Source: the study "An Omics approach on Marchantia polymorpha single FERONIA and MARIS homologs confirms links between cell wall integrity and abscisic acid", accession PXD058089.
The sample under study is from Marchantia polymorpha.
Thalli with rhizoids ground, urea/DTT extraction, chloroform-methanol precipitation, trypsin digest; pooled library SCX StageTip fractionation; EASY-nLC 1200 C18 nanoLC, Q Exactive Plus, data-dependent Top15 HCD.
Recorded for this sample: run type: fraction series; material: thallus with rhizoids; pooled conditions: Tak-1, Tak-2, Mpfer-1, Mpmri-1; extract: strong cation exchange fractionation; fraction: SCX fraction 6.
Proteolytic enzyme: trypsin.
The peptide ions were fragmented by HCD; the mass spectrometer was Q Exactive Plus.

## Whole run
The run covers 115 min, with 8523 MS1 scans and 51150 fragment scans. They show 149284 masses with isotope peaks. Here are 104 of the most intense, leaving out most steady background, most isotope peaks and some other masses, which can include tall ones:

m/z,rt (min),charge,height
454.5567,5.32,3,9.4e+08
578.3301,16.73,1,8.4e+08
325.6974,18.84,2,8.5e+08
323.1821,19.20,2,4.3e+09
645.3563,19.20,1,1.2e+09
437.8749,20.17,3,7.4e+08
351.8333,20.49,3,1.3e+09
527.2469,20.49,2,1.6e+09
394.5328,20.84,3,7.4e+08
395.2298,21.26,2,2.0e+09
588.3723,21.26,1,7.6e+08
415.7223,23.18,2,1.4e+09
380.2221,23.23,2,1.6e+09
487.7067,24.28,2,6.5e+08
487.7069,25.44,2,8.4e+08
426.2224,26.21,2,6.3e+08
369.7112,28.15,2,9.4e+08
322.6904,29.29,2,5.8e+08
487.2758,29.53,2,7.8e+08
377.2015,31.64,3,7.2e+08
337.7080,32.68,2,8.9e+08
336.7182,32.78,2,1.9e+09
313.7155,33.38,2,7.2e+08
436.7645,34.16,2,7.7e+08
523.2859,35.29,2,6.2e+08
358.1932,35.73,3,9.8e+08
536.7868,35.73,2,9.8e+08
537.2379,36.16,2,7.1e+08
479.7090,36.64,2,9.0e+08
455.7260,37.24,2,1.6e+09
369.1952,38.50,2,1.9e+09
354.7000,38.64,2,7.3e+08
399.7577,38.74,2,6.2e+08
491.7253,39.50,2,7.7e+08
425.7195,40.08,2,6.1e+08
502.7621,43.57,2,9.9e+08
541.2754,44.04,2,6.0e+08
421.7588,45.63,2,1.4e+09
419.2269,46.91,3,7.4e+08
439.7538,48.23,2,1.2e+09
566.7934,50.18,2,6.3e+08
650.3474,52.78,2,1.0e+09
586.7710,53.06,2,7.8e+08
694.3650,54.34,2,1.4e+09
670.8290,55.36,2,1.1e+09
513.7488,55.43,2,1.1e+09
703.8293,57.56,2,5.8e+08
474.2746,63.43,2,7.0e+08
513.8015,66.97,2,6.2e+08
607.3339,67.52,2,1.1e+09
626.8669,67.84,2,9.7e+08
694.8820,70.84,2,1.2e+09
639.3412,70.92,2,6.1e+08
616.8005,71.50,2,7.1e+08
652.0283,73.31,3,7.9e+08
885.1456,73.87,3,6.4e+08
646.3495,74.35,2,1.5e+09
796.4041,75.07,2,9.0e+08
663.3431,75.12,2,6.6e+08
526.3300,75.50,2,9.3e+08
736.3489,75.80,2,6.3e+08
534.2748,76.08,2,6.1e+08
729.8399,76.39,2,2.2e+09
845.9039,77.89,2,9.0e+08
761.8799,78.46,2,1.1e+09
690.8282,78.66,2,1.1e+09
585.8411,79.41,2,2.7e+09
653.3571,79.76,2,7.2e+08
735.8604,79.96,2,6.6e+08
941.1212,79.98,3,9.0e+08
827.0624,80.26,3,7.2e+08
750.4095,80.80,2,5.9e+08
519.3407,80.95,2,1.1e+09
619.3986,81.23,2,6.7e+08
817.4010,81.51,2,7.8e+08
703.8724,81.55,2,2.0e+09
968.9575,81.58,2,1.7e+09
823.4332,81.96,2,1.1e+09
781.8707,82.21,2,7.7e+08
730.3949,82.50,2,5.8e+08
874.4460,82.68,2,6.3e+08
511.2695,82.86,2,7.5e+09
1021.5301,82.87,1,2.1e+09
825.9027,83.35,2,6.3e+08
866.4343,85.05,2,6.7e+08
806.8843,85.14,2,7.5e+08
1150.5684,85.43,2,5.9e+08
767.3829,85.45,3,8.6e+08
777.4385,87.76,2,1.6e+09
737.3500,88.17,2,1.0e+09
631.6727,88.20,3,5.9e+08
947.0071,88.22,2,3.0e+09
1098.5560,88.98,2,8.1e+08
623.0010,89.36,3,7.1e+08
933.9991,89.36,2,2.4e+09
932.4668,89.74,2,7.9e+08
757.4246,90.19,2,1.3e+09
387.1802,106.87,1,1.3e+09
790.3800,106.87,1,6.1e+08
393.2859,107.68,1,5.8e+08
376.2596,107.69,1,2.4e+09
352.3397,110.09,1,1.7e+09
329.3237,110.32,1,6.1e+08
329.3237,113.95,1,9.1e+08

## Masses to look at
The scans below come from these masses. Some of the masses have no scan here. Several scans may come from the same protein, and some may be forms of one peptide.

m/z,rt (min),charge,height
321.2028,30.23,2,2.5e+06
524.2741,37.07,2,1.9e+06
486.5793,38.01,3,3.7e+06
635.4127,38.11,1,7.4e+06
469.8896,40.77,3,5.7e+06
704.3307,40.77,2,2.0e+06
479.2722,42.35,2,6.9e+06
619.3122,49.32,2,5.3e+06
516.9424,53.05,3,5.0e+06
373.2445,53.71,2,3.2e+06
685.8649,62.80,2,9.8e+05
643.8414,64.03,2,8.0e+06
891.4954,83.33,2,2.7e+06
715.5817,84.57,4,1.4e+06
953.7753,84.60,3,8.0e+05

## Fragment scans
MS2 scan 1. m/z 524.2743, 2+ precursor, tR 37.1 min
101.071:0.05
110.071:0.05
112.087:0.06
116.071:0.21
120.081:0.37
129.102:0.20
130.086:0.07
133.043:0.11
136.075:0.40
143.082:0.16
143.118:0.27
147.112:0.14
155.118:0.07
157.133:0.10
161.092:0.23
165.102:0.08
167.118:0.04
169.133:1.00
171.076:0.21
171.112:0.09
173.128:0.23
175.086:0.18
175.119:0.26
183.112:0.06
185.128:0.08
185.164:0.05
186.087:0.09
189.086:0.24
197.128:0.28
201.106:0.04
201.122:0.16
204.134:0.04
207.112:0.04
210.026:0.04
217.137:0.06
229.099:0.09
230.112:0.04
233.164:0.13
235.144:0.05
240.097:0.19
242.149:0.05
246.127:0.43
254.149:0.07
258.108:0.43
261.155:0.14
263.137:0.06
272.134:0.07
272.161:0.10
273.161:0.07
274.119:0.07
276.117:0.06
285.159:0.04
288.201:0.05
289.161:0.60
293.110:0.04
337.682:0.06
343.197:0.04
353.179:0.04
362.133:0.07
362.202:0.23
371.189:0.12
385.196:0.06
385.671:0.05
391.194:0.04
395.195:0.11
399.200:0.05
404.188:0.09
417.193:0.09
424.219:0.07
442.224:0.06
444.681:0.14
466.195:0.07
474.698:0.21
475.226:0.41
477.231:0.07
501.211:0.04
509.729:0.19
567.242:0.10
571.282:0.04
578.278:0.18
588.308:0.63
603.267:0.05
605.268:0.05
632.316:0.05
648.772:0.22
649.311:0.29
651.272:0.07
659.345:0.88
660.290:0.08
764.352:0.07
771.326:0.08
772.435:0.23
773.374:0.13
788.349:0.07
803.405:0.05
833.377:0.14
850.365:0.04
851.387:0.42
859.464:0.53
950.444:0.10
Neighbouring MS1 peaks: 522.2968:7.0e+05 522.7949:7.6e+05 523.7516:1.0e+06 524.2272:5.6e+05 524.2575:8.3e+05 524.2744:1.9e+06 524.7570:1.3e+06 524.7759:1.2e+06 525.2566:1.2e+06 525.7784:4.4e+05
What each peak is: {"112.087": "Imm-R-NH3", "161.092": "a2", "171.076": "b2-H2O", "175.119": "y1", "189.086": "b2", "254.149": "int. SLA-H2O", "258.108": "b3-H2O", "272.134": "y2-NH3", "272.161": "int. SLA", "276.117": "b3", "289.161": "y2", "371.189": "b4-H2O", "404.188": "y3", "442.224": "b5-H2O", "475.226": "y4", "571.282": "y5-NH3", "588.308": "y5", "659.345": "y6", "772.435": "y7", "859.464": "y8"}
Proposed sequence: STSLALADNR
Estimated confidence: 99%
Other possibilities: none close

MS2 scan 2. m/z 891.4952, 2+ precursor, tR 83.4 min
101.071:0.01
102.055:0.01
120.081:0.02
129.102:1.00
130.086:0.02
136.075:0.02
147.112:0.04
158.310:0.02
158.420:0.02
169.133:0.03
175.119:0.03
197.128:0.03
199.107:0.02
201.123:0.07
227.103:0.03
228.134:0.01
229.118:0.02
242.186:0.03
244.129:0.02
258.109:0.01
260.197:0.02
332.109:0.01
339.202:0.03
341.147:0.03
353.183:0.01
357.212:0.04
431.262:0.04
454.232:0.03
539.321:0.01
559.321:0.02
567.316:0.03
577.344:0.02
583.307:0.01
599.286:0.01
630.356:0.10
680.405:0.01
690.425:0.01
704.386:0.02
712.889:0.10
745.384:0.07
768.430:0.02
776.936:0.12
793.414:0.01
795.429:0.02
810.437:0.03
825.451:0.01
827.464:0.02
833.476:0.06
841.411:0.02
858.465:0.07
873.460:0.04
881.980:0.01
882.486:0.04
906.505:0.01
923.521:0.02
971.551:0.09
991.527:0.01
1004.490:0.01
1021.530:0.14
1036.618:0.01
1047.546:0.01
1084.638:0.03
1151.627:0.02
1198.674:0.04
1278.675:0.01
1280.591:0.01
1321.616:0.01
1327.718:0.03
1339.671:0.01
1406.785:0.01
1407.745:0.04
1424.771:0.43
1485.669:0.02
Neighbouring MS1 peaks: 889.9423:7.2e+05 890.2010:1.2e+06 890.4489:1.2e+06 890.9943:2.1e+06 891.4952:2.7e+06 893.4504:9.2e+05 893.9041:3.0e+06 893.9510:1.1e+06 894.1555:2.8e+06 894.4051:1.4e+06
What each peak is: {"101.071": "Imm-Q", "102.055": "Imm-E", "129.102": "y1-H2O", "130.086": "y1-NH3", "147.112": "y1", "199.107": "int. PE-CO", "201.123": "a2", "227.103": "int. PE", "228.134": "int. NL", "229.118": "b2", "242.186": "y2-H2O", "260.197": "y2", "339.202": "b3-H2O", "341.147": "int. PEN", "357.212": "b3", "431.262": "y4", "454.232": "int. PENL", "559.321": "y5", "567.316": "b10-H2O++", "583.307": "b5", "630.356": "y6", "712.889": "y13++", "745.384": "y7", "768.430": "y14-NH3++", "776.936": "y14++", "793.414": "b7-NH3", "810.437": "b7", "833.476": "y15++", "858.465": "y8", "881.980": "precursor-H2O++", "882.486": "precursor-NH3++", "923.521": "b8", "971.551": "y9", "1084.638": "y10", "1151.627": "b10", "1198.674": "y11", "1327.718": "y12", "1407.745": "b13", "1424.771": "y13"}
Proposed sequence: DLKPENLLLDAQGNLK via the M+1 peak
Estimated confidence: 99%
Other possibilities: none close

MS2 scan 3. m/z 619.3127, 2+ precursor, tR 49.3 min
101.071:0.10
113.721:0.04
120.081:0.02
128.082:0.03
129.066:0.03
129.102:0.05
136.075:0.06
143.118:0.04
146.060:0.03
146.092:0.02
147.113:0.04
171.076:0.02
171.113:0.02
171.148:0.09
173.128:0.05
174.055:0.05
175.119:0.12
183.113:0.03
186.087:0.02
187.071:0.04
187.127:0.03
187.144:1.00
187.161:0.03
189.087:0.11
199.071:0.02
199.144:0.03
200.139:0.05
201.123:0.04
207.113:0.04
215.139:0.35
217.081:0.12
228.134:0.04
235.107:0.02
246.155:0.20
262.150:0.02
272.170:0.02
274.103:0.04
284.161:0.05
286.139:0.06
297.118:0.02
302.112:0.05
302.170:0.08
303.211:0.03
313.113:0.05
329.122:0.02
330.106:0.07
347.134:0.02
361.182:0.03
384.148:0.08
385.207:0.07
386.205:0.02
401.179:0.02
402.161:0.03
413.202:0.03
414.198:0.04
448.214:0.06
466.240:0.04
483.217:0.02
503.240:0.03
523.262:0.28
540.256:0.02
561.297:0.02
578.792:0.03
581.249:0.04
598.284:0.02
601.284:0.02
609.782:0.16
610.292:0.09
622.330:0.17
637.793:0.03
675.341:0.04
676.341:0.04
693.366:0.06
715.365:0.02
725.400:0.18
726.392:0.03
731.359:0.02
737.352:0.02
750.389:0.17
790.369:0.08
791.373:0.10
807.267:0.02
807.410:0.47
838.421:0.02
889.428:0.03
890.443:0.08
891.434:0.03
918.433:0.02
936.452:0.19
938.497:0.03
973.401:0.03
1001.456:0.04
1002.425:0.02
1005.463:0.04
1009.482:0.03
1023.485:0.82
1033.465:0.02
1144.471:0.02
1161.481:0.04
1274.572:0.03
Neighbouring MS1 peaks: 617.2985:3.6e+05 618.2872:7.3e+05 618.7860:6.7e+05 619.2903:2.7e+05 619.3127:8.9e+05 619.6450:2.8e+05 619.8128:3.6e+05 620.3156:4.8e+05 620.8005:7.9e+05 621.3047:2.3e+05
What each peak is: {"101.071": "int. GA-CO", "120.081": "Imm-F", "129.066": "int. GA", "143.118": "int. AV-CO", "171.113": "int. AV", "173.128": "int. LS-CO", "175.119": "y1", "183.113": "int. LS-H2O", "186.087": "int. GGA", "187.071": "int. EG", "187.144": "a2", "189.087": "int. SE-CO", "199.071": "int. SE-H2O", "201.123": "int. LS", "207.113": "int. FS-CO", "215.139": "b2", "217.081": "int. SE", "228.134": "int. GAV", "235.107": "int. FS", "262.150": "y2", "274.103": "int. SEG", "284.161": "b3-H2O", "302.170": "b3", "413.202": "b4-H2O", "466.240": "y4", "503.240": "y11-H2O++", "523.262": "y5", "598.284": "b7-H2O", "622.330": "y6", "676.341": "y7-NH3", "693.366": "y7", "715.365": "b8", "750.389": "y8", "807.410": "y9", "936.452": "y10", "1023.485": "y11"}
Proposed sequence: TLSEGGAVGGFSR
Estimated confidence: 99%
Other possibilities: none close

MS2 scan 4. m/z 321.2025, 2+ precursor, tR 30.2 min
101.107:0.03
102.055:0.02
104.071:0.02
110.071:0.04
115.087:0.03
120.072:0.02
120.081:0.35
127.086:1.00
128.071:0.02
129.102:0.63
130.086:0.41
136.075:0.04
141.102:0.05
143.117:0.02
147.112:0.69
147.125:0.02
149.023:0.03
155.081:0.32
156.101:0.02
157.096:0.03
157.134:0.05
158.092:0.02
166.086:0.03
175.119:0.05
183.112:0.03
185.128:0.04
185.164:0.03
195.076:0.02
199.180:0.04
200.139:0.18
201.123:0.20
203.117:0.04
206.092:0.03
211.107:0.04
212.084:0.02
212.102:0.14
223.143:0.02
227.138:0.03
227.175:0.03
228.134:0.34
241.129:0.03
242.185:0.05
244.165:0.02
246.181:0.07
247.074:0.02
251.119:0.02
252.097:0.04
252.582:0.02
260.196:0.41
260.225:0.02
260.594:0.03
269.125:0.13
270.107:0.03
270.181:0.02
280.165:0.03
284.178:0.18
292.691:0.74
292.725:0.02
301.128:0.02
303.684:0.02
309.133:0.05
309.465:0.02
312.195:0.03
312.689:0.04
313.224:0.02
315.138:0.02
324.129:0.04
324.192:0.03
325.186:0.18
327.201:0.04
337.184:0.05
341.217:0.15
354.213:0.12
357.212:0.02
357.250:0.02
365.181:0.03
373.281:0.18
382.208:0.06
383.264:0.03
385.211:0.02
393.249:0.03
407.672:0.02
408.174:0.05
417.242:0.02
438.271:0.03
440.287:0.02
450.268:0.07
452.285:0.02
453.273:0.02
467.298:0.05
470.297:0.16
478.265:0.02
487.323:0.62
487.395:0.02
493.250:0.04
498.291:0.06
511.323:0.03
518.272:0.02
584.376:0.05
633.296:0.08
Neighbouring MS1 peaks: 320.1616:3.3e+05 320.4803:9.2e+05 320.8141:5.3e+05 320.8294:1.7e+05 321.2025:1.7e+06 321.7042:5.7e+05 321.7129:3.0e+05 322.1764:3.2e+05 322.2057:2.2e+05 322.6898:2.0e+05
What each peak is: {"101.107": "Imm-K", "127.086": "a2", "129.102": "y1-H2O", "130.086": "y1-NH3", "147.112": "y1", "155.081": "b2", "199.180": "int. IL-CO", "212.102": "b3", "227.175": "int. IL", "228.134": "int. GGI", "241.129": "a4", "242.185": "y2-H2O", "244.165": "y5++", "260.196": "y2", "269.125": "b4", "284.178": "y6-NH3++", "292.691": "y6++", "312.195": "precursor-H2O++", "312.689": "precursor-NH3++", "325.186": "int. PGGI", "341.217": "int. GGIL", "354.213": "a5", "373.281": "y3", "382.208": "b5", "438.271": "int. PGGIL", "470.297": "y5-NH3", "487.323": "y5", "584.376": "y6"}
Proposed sequence: GPGGILK
Estimated confidence: 35%
Other possibilities: GGPGLLK, 10%

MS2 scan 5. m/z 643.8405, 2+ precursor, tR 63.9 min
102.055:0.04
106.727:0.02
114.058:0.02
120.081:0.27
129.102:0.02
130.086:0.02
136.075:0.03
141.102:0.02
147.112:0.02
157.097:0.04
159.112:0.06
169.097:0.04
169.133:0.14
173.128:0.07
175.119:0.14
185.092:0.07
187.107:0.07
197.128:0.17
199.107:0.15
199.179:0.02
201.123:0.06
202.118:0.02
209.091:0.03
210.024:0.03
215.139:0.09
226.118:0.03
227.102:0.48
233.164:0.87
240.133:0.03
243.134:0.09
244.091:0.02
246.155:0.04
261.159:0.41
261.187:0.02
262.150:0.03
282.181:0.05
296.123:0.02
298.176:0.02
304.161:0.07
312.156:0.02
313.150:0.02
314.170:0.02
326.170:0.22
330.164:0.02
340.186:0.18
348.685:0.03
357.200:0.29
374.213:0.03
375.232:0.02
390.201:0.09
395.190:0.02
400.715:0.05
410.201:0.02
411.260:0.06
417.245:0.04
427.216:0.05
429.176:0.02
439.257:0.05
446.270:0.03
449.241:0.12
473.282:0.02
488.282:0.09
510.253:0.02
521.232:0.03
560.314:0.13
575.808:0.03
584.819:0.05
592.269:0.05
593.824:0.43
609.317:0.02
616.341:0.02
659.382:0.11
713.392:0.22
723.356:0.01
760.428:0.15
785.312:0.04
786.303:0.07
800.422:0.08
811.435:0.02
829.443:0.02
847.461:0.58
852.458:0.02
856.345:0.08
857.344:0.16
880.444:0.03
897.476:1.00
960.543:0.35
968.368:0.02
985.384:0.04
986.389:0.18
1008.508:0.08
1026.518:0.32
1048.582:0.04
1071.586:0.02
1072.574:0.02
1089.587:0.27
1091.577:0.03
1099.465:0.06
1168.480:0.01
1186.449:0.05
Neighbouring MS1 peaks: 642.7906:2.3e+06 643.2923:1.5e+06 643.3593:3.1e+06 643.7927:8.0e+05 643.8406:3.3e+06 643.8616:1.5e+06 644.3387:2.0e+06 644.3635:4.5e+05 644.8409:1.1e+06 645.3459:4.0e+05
What each peak is: {"102.055": "Imm-E", "120.081": "Imm-F", "157.097": "int. PS-CO", "175.119": "y1", "185.092": "int. PS", "199.107": "int. EP-CO", "209.091": "int. EP-H2O", "215.139": "int. IE-CO", "226.118": "int. PQ", "227.102": "int. EP", "233.164": "a2", "243.134": "int. IE", "261.159": "b2", "304.161": "y2", "313.150": "int. SPQ", "314.170": "int. AIE", "340.186": "int. IEP", "348.685": "y6-NH3++", "357.200": "y6++", "390.201": "b3", "400.715": "y7++", "410.201": "int. PSPQ", "417.245": "y3", "427.216": "int. IEPS", "449.241": "y8++", "488.282": "y4", "616.341": "y5", "713.392": "y6", "800.422": "y7", "880.444": "y8-NH3", "897.476": "y8", "1008.508": "y9-H2O", "1026.518": "y9"}
Proposed sequence: FIEPSPQAIER
Estimated confidence: 99%
Other possibilities: none close
Another precursor seems to contribute: VPEISTVNAISR, 2+, precursor 643.36. Ions: b2 197.128, y2 262.150, b3 326.170, y3 375.232, b4 439.257, y4 446.270, y5 560.314, y6 659.382, y7 760.428, y8 847.461, y9 960.543, y10 1089.587

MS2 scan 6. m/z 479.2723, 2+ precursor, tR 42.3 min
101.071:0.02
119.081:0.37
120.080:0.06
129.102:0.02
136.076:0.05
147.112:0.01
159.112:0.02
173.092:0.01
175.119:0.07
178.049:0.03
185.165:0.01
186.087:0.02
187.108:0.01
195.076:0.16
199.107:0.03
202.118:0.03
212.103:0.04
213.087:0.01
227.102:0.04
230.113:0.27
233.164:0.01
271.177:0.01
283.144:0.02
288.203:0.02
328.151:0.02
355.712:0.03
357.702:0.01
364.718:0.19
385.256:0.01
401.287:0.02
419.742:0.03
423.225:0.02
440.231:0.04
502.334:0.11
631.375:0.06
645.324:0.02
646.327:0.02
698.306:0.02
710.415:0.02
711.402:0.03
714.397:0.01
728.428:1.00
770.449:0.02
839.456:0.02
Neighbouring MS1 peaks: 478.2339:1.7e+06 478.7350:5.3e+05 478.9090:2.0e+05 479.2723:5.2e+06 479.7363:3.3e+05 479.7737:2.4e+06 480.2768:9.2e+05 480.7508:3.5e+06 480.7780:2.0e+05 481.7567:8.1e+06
What each peak is: {"101.071": "Imm-Q", "175.119": "y1", "199.107": "int. PE-CO", "202.118": "a2", "212.103": "b2-H2O", "213.087": "b2-NH3", "227.102": "int. PE", "230.113": "b2", "271.177": "y2-NH3", "288.203": "y2", "328.151": "int. PET", "355.712": "y6-H2O++", "364.718": "y6++", "401.287": "y3", "419.742": "y7-H2O++", "502.334": "y4", "631.375": "y5", "710.415": "y6-H2O", "711.402": "y6-NH3", "728.428": "y6", "839.456": "y7-NH3"}
Proposed sequence: TQPETLLR
Estimated confidence: 99%
Other possibilities: none close

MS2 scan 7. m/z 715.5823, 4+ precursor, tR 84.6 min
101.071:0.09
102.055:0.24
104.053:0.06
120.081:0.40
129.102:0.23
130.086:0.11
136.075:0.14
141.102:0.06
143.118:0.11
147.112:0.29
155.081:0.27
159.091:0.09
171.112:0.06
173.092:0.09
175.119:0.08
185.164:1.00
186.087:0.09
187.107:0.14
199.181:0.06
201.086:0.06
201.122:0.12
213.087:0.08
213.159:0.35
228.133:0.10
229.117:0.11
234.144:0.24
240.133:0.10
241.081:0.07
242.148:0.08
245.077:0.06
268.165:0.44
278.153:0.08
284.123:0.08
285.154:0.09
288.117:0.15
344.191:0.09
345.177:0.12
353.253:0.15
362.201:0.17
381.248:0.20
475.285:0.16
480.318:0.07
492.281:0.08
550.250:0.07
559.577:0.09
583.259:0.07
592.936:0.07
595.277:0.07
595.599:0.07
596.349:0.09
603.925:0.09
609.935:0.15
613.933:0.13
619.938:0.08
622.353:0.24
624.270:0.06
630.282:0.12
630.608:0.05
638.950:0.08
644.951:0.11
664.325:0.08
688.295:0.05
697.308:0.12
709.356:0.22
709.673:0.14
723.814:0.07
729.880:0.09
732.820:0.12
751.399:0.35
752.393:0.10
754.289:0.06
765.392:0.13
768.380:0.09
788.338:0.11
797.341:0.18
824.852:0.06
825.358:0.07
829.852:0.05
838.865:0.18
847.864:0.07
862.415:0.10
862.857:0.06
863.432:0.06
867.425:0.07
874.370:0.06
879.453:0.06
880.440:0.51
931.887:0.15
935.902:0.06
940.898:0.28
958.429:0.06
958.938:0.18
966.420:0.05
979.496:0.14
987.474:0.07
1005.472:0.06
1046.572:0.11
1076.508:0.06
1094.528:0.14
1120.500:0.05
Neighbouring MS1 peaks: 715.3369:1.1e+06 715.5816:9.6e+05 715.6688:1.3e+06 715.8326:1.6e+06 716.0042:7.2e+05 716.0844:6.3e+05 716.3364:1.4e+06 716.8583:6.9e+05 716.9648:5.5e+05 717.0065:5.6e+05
What each peak is: {"101.071": "Imm-Q", "102.055": "a1", "120.081": "Imm-F", "129.102": "y1-H2O", "130.086": "y1-NH3", "147.112": "y1", "173.092": "y3-NH3++", "234.144": "y2", "240.133": "b2-H2O", "288.117": "int. SEA", "344.191": "y3-H2O", "345.177": "a3", "362.201": "y3", "475.285": "y4", "622.353": "y5", "624.270": "b11-NH3++", "688.295": "b12-H2O++", "697.308": "b12++", "723.814": "b13-H2O++", "732.820": "b13++", "751.399": "y6", "788.338": "b14-H2O++", "797.341": "b14++", "838.865": "b15-H2O++", "847.864": "b15++", "862.415": "y7-H2O", "874.370": "b16-H2O++", "880.440": "y7", "931.887": "b17-H2O++", "940.898": "b17++", "979.496": "y8", "987.474": "b8-H2O", "1005.472": "b8", "1076.508": "y9-H2O", "1094.528": "y9", "1120.500": "b9"}
Proposed sequence: EKDEKDFLN[Deamidated]GSEAETADVEEFLQSK
Estimated confidence: 95%
Other possibilities: none close

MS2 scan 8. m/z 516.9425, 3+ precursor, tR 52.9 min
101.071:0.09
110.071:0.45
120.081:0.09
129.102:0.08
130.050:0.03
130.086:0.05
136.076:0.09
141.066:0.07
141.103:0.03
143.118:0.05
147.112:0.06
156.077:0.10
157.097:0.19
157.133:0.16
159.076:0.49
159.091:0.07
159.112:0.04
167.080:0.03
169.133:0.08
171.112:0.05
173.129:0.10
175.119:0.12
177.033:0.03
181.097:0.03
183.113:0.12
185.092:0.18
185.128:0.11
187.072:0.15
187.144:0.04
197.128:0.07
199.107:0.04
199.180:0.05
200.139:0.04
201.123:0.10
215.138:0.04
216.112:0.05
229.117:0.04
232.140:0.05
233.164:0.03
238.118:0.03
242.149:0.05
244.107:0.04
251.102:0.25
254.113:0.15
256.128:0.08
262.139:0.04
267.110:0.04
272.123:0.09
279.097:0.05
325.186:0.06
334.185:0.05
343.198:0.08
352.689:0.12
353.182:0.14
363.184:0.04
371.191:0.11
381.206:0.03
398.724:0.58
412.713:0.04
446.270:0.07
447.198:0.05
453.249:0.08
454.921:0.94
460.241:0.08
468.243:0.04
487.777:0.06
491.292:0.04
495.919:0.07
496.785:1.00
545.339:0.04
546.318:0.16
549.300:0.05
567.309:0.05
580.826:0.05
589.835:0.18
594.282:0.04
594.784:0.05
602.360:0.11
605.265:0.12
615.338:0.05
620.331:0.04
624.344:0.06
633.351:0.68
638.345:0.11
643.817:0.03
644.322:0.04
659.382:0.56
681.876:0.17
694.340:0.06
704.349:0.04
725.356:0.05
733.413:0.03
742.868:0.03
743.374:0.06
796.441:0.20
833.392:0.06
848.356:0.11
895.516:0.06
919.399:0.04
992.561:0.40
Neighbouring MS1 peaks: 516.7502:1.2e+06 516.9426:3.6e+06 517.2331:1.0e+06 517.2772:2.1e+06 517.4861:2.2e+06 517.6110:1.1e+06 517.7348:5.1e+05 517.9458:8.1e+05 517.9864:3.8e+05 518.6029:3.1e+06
What each peak is: {"110.071": "Imm-H", "129.102": "int. GV-CO", "143.118": "int. IG-CO", "157.097": "int. GV", "159.076": "a2", "167.080": "int. PS-H2O", "169.133": "int. VP-CO", "171.112": "int. IG", "173.129": "int. VT-CO", "175.119": "y1", "183.113": "int. VT-H2O", "185.092": "int. PS", "187.072": "b2", "187.144": "int. TI-CO", "197.128": "int. VP", "201.123": "int. VT", "215.138": "int. TI", "232.140": "y2", "254.113": "int. PSS-H2O", "256.128": "a3", "272.123": "int. PSS", "334.185": "int. PVH", "371.191": "int. PSSV", "398.724": "y8++", "446.270": "y4", "454.921": "y14+++", "468.243": "int. PSSVP", "487.777": "y10-H2O++", "496.785": "y10++", "545.339": "y5", "546.318": "y11++", "567.309": "int. PSSVPV", "580.826": "y12-H2O++", "589.835": "y12++", "602.360": "y6", "624.344": "y13-H2O++", "633.351": "y13++", "659.382": "y7", "681.876": "y14++", "796.441": "y8", "895.516": "y9", "992.561": "y10"}
Proposed sequence: DAPSSVPVHGGVTIGR
Estimated confidence: 99%
Other possibilities: none close

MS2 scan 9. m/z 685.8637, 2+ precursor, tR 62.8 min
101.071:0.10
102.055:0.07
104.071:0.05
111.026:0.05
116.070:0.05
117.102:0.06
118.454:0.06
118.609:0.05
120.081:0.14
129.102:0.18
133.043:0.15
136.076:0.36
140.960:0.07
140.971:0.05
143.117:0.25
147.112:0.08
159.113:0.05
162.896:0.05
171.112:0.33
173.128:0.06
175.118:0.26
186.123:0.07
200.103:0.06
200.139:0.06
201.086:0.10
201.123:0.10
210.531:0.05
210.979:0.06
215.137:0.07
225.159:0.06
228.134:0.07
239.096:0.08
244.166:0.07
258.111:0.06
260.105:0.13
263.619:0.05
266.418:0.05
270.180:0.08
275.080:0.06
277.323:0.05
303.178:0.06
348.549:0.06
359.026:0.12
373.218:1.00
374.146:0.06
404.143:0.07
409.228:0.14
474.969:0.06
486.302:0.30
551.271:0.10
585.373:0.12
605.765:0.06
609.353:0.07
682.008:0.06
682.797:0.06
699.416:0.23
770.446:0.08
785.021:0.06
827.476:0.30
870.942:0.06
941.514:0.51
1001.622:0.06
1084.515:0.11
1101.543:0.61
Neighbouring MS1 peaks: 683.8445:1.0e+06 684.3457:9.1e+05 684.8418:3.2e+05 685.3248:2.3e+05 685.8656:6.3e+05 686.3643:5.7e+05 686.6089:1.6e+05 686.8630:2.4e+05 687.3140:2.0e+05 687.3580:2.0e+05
What each peak is: {"133.043": "Imm-C(cam)", "143.117": "a2", "171.112": "b2", "175.118": "y1", "260.105": "int. VC[Carbamidomethyl]", "270.180": "b3", "275.080": "int. C[Carbamidomethyl]N", "373.218": "y3", "374.146": "int. VC[Carbamidomethyl]N", "486.302": "y4", "551.271": "y10++", "585.373": "y5", "699.416": "y6", "770.446": "y7", "827.476": "y8", "941.514": "y9", "1084.515": "y10-NH3", "1101.543": "y10"}
Proposed sequence: GLVC[Carbamidomethyl]NGANVLPTR
Estimated confidence: 99%
Other possibilities: none close

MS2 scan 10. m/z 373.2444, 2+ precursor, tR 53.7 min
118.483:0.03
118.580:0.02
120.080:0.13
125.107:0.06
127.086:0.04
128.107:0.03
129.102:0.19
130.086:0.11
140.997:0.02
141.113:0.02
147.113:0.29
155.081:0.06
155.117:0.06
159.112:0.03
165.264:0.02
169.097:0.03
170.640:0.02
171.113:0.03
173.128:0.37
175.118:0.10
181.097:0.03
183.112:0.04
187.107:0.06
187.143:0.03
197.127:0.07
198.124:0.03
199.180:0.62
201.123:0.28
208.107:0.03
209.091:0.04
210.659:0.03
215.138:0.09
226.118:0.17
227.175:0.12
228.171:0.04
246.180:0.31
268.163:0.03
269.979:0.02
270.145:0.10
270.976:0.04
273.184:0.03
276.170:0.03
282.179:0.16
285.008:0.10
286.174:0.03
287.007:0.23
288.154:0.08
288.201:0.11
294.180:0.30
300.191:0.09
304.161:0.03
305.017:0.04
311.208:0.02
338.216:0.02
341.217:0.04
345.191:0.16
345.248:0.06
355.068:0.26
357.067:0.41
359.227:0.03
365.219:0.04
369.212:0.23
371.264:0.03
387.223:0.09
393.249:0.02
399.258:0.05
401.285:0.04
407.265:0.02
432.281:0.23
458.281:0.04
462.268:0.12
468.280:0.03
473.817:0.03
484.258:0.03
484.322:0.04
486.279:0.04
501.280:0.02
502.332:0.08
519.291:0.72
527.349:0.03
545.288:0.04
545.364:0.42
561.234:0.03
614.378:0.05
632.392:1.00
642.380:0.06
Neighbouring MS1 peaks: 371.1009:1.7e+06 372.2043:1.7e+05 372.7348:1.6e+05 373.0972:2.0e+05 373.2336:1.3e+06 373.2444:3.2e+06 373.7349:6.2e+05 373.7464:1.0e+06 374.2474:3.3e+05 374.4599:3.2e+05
What each peak is: {"129.102": "y1-H2O", "130.086": "y1-NH3", "147.113": "y1", "173.128": "a2", "183.112": "b2-H2O", "201.123": "b2", "228.171": "y2-H2O", "246.180": "y2", "268.163": "int. SVV-H2O", "270.145": "int. SLS-H2O", "273.184": "y5++", "282.179": "int. LSV-H2O", "286.174": "int. SVV", "288.154": "int. SLS", "300.191": "int. LSV", "345.248": "y3", "387.223": "int. SLSV", "399.258": "int. LSVV", "432.281": "y4", "527.349": "y5-H2O", "545.364": "y5", "632.392": "y6"}
Proposed sequence: LSLSVVK
Estimated confidence: 95%
Other possibilities: none close

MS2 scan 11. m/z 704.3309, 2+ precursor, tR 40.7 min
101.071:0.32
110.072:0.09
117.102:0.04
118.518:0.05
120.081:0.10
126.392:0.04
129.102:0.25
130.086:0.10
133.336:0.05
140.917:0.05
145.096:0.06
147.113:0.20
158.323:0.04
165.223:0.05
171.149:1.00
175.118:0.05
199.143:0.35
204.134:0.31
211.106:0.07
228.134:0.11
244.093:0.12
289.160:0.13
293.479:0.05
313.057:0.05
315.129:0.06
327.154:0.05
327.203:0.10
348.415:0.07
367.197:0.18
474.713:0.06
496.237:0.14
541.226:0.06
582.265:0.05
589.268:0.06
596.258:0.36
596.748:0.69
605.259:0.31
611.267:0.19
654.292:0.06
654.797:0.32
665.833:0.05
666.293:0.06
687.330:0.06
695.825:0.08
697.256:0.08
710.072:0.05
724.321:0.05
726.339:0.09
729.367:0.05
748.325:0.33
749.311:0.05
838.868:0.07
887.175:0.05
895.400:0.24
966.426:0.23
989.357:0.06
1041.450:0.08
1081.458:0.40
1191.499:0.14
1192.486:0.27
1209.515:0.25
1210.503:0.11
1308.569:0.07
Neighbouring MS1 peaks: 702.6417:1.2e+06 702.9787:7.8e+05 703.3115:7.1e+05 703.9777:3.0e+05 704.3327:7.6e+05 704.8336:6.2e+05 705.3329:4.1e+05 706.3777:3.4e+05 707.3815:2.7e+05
What each peak is: {"101.071": "Imm-Q", "110.072": "Imm-H", "120.081": "Imm-F", "129.102": "y1-H2O", "130.086": "y1-NH3", "147.113": "y1", "171.149": "a2", "199.143": "b2", "204.134": "y2", "228.134": "int. VQ", "244.093": "int. QD", "315.129": "int. QDA", "327.203": "b3", "367.197": "y3", "474.713": "y8-H2O++", "496.237": "y4", "541.226": "y9++", "596.258": "y10-H2O++", "596.748": "y10-NH3++", "605.259": "y10++", "611.267": "y5", "654.797": "y11++", "748.325": "y6", "895.400": "y7", "966.426": "y8", "1081.458": "y9", "1191.499": "y10-H2O", "1192.486": "y10-NH3", "1209.515": "y10", "1308.569": "y11"}
Proposed sequence: VVQDAFHDEYGK
Estimated confidence: 99%
Other possibilities: none close

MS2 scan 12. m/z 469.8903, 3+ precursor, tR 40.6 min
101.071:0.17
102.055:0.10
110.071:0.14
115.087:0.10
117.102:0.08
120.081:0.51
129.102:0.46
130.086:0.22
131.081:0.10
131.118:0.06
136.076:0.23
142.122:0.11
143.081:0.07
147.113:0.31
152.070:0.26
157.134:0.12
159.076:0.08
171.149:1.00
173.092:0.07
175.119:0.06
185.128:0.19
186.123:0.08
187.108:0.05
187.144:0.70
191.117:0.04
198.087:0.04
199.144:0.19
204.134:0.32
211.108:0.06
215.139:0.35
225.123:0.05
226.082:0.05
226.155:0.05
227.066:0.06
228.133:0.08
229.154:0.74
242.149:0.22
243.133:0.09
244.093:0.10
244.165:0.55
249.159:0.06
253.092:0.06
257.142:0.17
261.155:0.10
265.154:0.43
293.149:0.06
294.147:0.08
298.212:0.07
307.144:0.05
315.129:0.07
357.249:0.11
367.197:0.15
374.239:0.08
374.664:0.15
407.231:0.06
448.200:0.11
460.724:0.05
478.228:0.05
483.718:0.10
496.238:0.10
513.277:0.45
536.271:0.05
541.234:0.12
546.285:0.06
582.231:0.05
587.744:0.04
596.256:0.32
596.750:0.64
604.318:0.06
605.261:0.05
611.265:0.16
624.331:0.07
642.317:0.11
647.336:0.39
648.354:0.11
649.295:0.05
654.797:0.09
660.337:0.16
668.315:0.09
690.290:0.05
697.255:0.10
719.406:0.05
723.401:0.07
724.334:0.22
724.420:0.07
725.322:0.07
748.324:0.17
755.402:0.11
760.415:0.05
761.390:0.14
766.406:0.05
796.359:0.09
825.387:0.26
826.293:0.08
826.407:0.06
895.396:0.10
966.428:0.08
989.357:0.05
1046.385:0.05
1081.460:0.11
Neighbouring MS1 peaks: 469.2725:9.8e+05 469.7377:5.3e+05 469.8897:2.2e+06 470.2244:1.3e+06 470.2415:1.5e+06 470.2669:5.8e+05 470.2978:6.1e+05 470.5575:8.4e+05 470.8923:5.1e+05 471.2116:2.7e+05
Same neutral mass as scan 11, in a different charge state and at about the same time. The peaks in common include scan 11's y5, y6, y7, y8, y9, y9++, y10++ and y11++.
What each peak is: {"101.071": "Imm-Q", "102.055": "Imm-E", "110.071": "Imm-H", "120.081": "Imm-F", "129.102": "y1-H2O", "130.086": "y1-NH3", "136.076": "Imm-Y", "147.113": "y1", "171.149": "a2", "186.123": "y2-H2O", "187.108": "y2-NH3", "199.144": "b2", "204.134": "y2", "315.129": "int. QDA", "367.197": "y3", "374.664": "y6++", "448.200": "y7++", "478.228": "y4-H2O", "483.718": "y8++", "496.238": "y4", "541.234": "y9++", "596.256": "y10-H2O++", "596.750": "y10-NH3++", "605.261": "y10++", "611.265": "y5", "642.317": "b6-H2O", "654.797": "y11++", "660.337": "b6", "748.324": "y6", "895.396": "y7", "966.428": "y8", "1081.460": "y9"}
Proposed sequence: VVQDAFHDEYGK
Estimated confidence: 99%
Other possibilities: none close

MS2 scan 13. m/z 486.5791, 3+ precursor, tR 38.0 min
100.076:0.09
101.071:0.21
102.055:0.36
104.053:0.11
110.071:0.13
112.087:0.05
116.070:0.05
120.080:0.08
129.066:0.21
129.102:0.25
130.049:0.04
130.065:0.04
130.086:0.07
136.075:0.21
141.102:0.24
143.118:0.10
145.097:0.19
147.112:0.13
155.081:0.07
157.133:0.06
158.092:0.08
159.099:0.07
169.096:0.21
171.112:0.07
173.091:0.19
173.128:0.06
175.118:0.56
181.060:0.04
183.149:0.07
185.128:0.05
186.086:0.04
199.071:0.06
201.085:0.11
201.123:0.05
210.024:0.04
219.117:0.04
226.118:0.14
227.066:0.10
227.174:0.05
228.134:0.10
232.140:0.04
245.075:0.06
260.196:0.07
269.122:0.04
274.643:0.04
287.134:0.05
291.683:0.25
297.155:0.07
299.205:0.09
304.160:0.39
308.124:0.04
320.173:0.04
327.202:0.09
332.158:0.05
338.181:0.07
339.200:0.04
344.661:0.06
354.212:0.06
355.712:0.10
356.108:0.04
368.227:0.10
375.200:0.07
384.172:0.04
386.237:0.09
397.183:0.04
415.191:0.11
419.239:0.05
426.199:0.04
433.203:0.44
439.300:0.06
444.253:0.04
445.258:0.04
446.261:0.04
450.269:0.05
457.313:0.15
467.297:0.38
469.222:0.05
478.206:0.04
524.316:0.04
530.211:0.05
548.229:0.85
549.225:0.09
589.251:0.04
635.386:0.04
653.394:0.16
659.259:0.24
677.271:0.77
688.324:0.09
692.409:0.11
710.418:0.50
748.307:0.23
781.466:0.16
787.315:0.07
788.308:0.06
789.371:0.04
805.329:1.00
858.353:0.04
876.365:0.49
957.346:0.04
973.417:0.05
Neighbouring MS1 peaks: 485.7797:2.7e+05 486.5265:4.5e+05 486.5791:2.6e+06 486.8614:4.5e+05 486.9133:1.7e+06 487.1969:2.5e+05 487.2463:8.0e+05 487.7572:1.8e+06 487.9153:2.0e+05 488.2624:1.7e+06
What each peak is: {"101.071": "int. AG-CO", "102.055": "Imm-E", "112.087": "Imm-R-NH3", "129.066": "int. AG", "141.102": "b3-H2O++", "143.118": "int. GL-CO", "158.092": "y1-NH3", "169.096": "b2-NH3", "171.112": "int. GL", "173.091": "int. AE-CO", "173.128": "int. LS-CO", "175.118": "y1", "201.085": "int. AE", "201.123": "int. LS", "226.118": "int. PAG", "227.066": "int. ED-H2O", "245.075": "int. ED", "287.134": "y2-NH3", "291.683": "b6++", "297.155": "int. PAGA", "299.205": "b3", "304.160": "y2", "327.202": "b7++", "355.712": "b8++", "368.227": "b4-H2O", "386.237": "b4", "415.191": "y3-H2O", "426.199": "int. PAGAE", "433.203": "y3", "467.297": "b5-H2O", "478.206": "y9-H2O++", "548.229": "y4", "635.386": "b7-H2O", "653.394": "b7", "659.259": "y5-H2O", "677.271": "y5", "692.409": "b8-H2O", "710.418": "b8", "748.307": "y6", "787.315": "y7-H2O", "788.308": "y7-NH3", "805.329": "y7", "858.353": "y8-H2O", "876.365": "y8", "973.417": "y9"}
Proposed sequence: KGLSVPAGAEDEER
Estimated confidence: 99%
Other possibilities: none close

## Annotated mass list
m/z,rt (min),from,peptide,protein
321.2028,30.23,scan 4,GPGGILK (only a guess),-
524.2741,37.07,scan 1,STSLALADNR,Bacterial surface antigen (D15) domain-containing protein (A0AAF6AR56)
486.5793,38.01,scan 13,KGLSVPAGAEDEER,Bacterial surface antigen (D15) domain-containing protein (A0AAF6AR56)
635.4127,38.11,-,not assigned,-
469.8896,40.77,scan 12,VVQDAFHDEYGK,Bacterial surface antigen (D15) domain-containing protein (A0AAF6AR56)
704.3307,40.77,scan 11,VVQDAFHDEYGK,Bacterial surface antigen (D15) domain-containing protein (A0AAF6AR56)
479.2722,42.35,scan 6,TQPETLLR,Bacterial surface antigen (D15) domain-containing protein (A0AAF6AR56)
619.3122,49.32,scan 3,TLSEGGAVGGFSR,Peptidase M16 N-terminal domain-containing protein (A0AAF6AXD4)
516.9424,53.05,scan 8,DAPSSVPVHGGVTIGR,Bacterial surface antigen (D15) domain-containing protein (A0AAF6AR56)
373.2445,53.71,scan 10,LSLSVVK,Peptidase M16 N-terminal domain-containing protein (A0AAF6AXD4)
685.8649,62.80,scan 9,GLVC[Carbamidomethyl]NGANVLPTR,Bacterial surface antigen (D15) domain-containing protein (A0AAF6AR56)
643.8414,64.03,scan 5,FIEPSPQAIER,Peptidase M16 N-terminal domain-containing protein (A0AAF6AXD4)
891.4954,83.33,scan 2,DLKPENLLLDAQGNLK via the M+1 peak,non-specific serine/threonine protein kinase (A0A176VKX4)
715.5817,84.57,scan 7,EKDEKDFLN[Deamidated]GSEAETADVEEFLQSK,Peptidase M16 N-terminal domain-containing protein (A0AAF6AXD4)
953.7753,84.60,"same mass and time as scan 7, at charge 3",EKDEKDFLN[Deamidated]GSEAETADVEEFLQSK,Peptidase M16 N-terminal domain-containing protein (A0AAF6AXD4)

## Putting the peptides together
- Scans 1, 6, 8, 9, 11, 12 and 13: 6 peptides of Bacterial surface antigen (D15) domain-containing protein (Mp_1g17250, A0AAF6AR56). These scans cover residues 117-126, 149-162, 246-270, 337-344 and 490-505 of its 741 residues.
- Scans 3, 5, 7 and 10: 4 peptides of Peptidase M16 N-terminal domain-containing protein (Mp_3g04410, A0AAF6AXD4). These scans cover residues 196-220, 813-825 and 919-936 of its 1278 residues.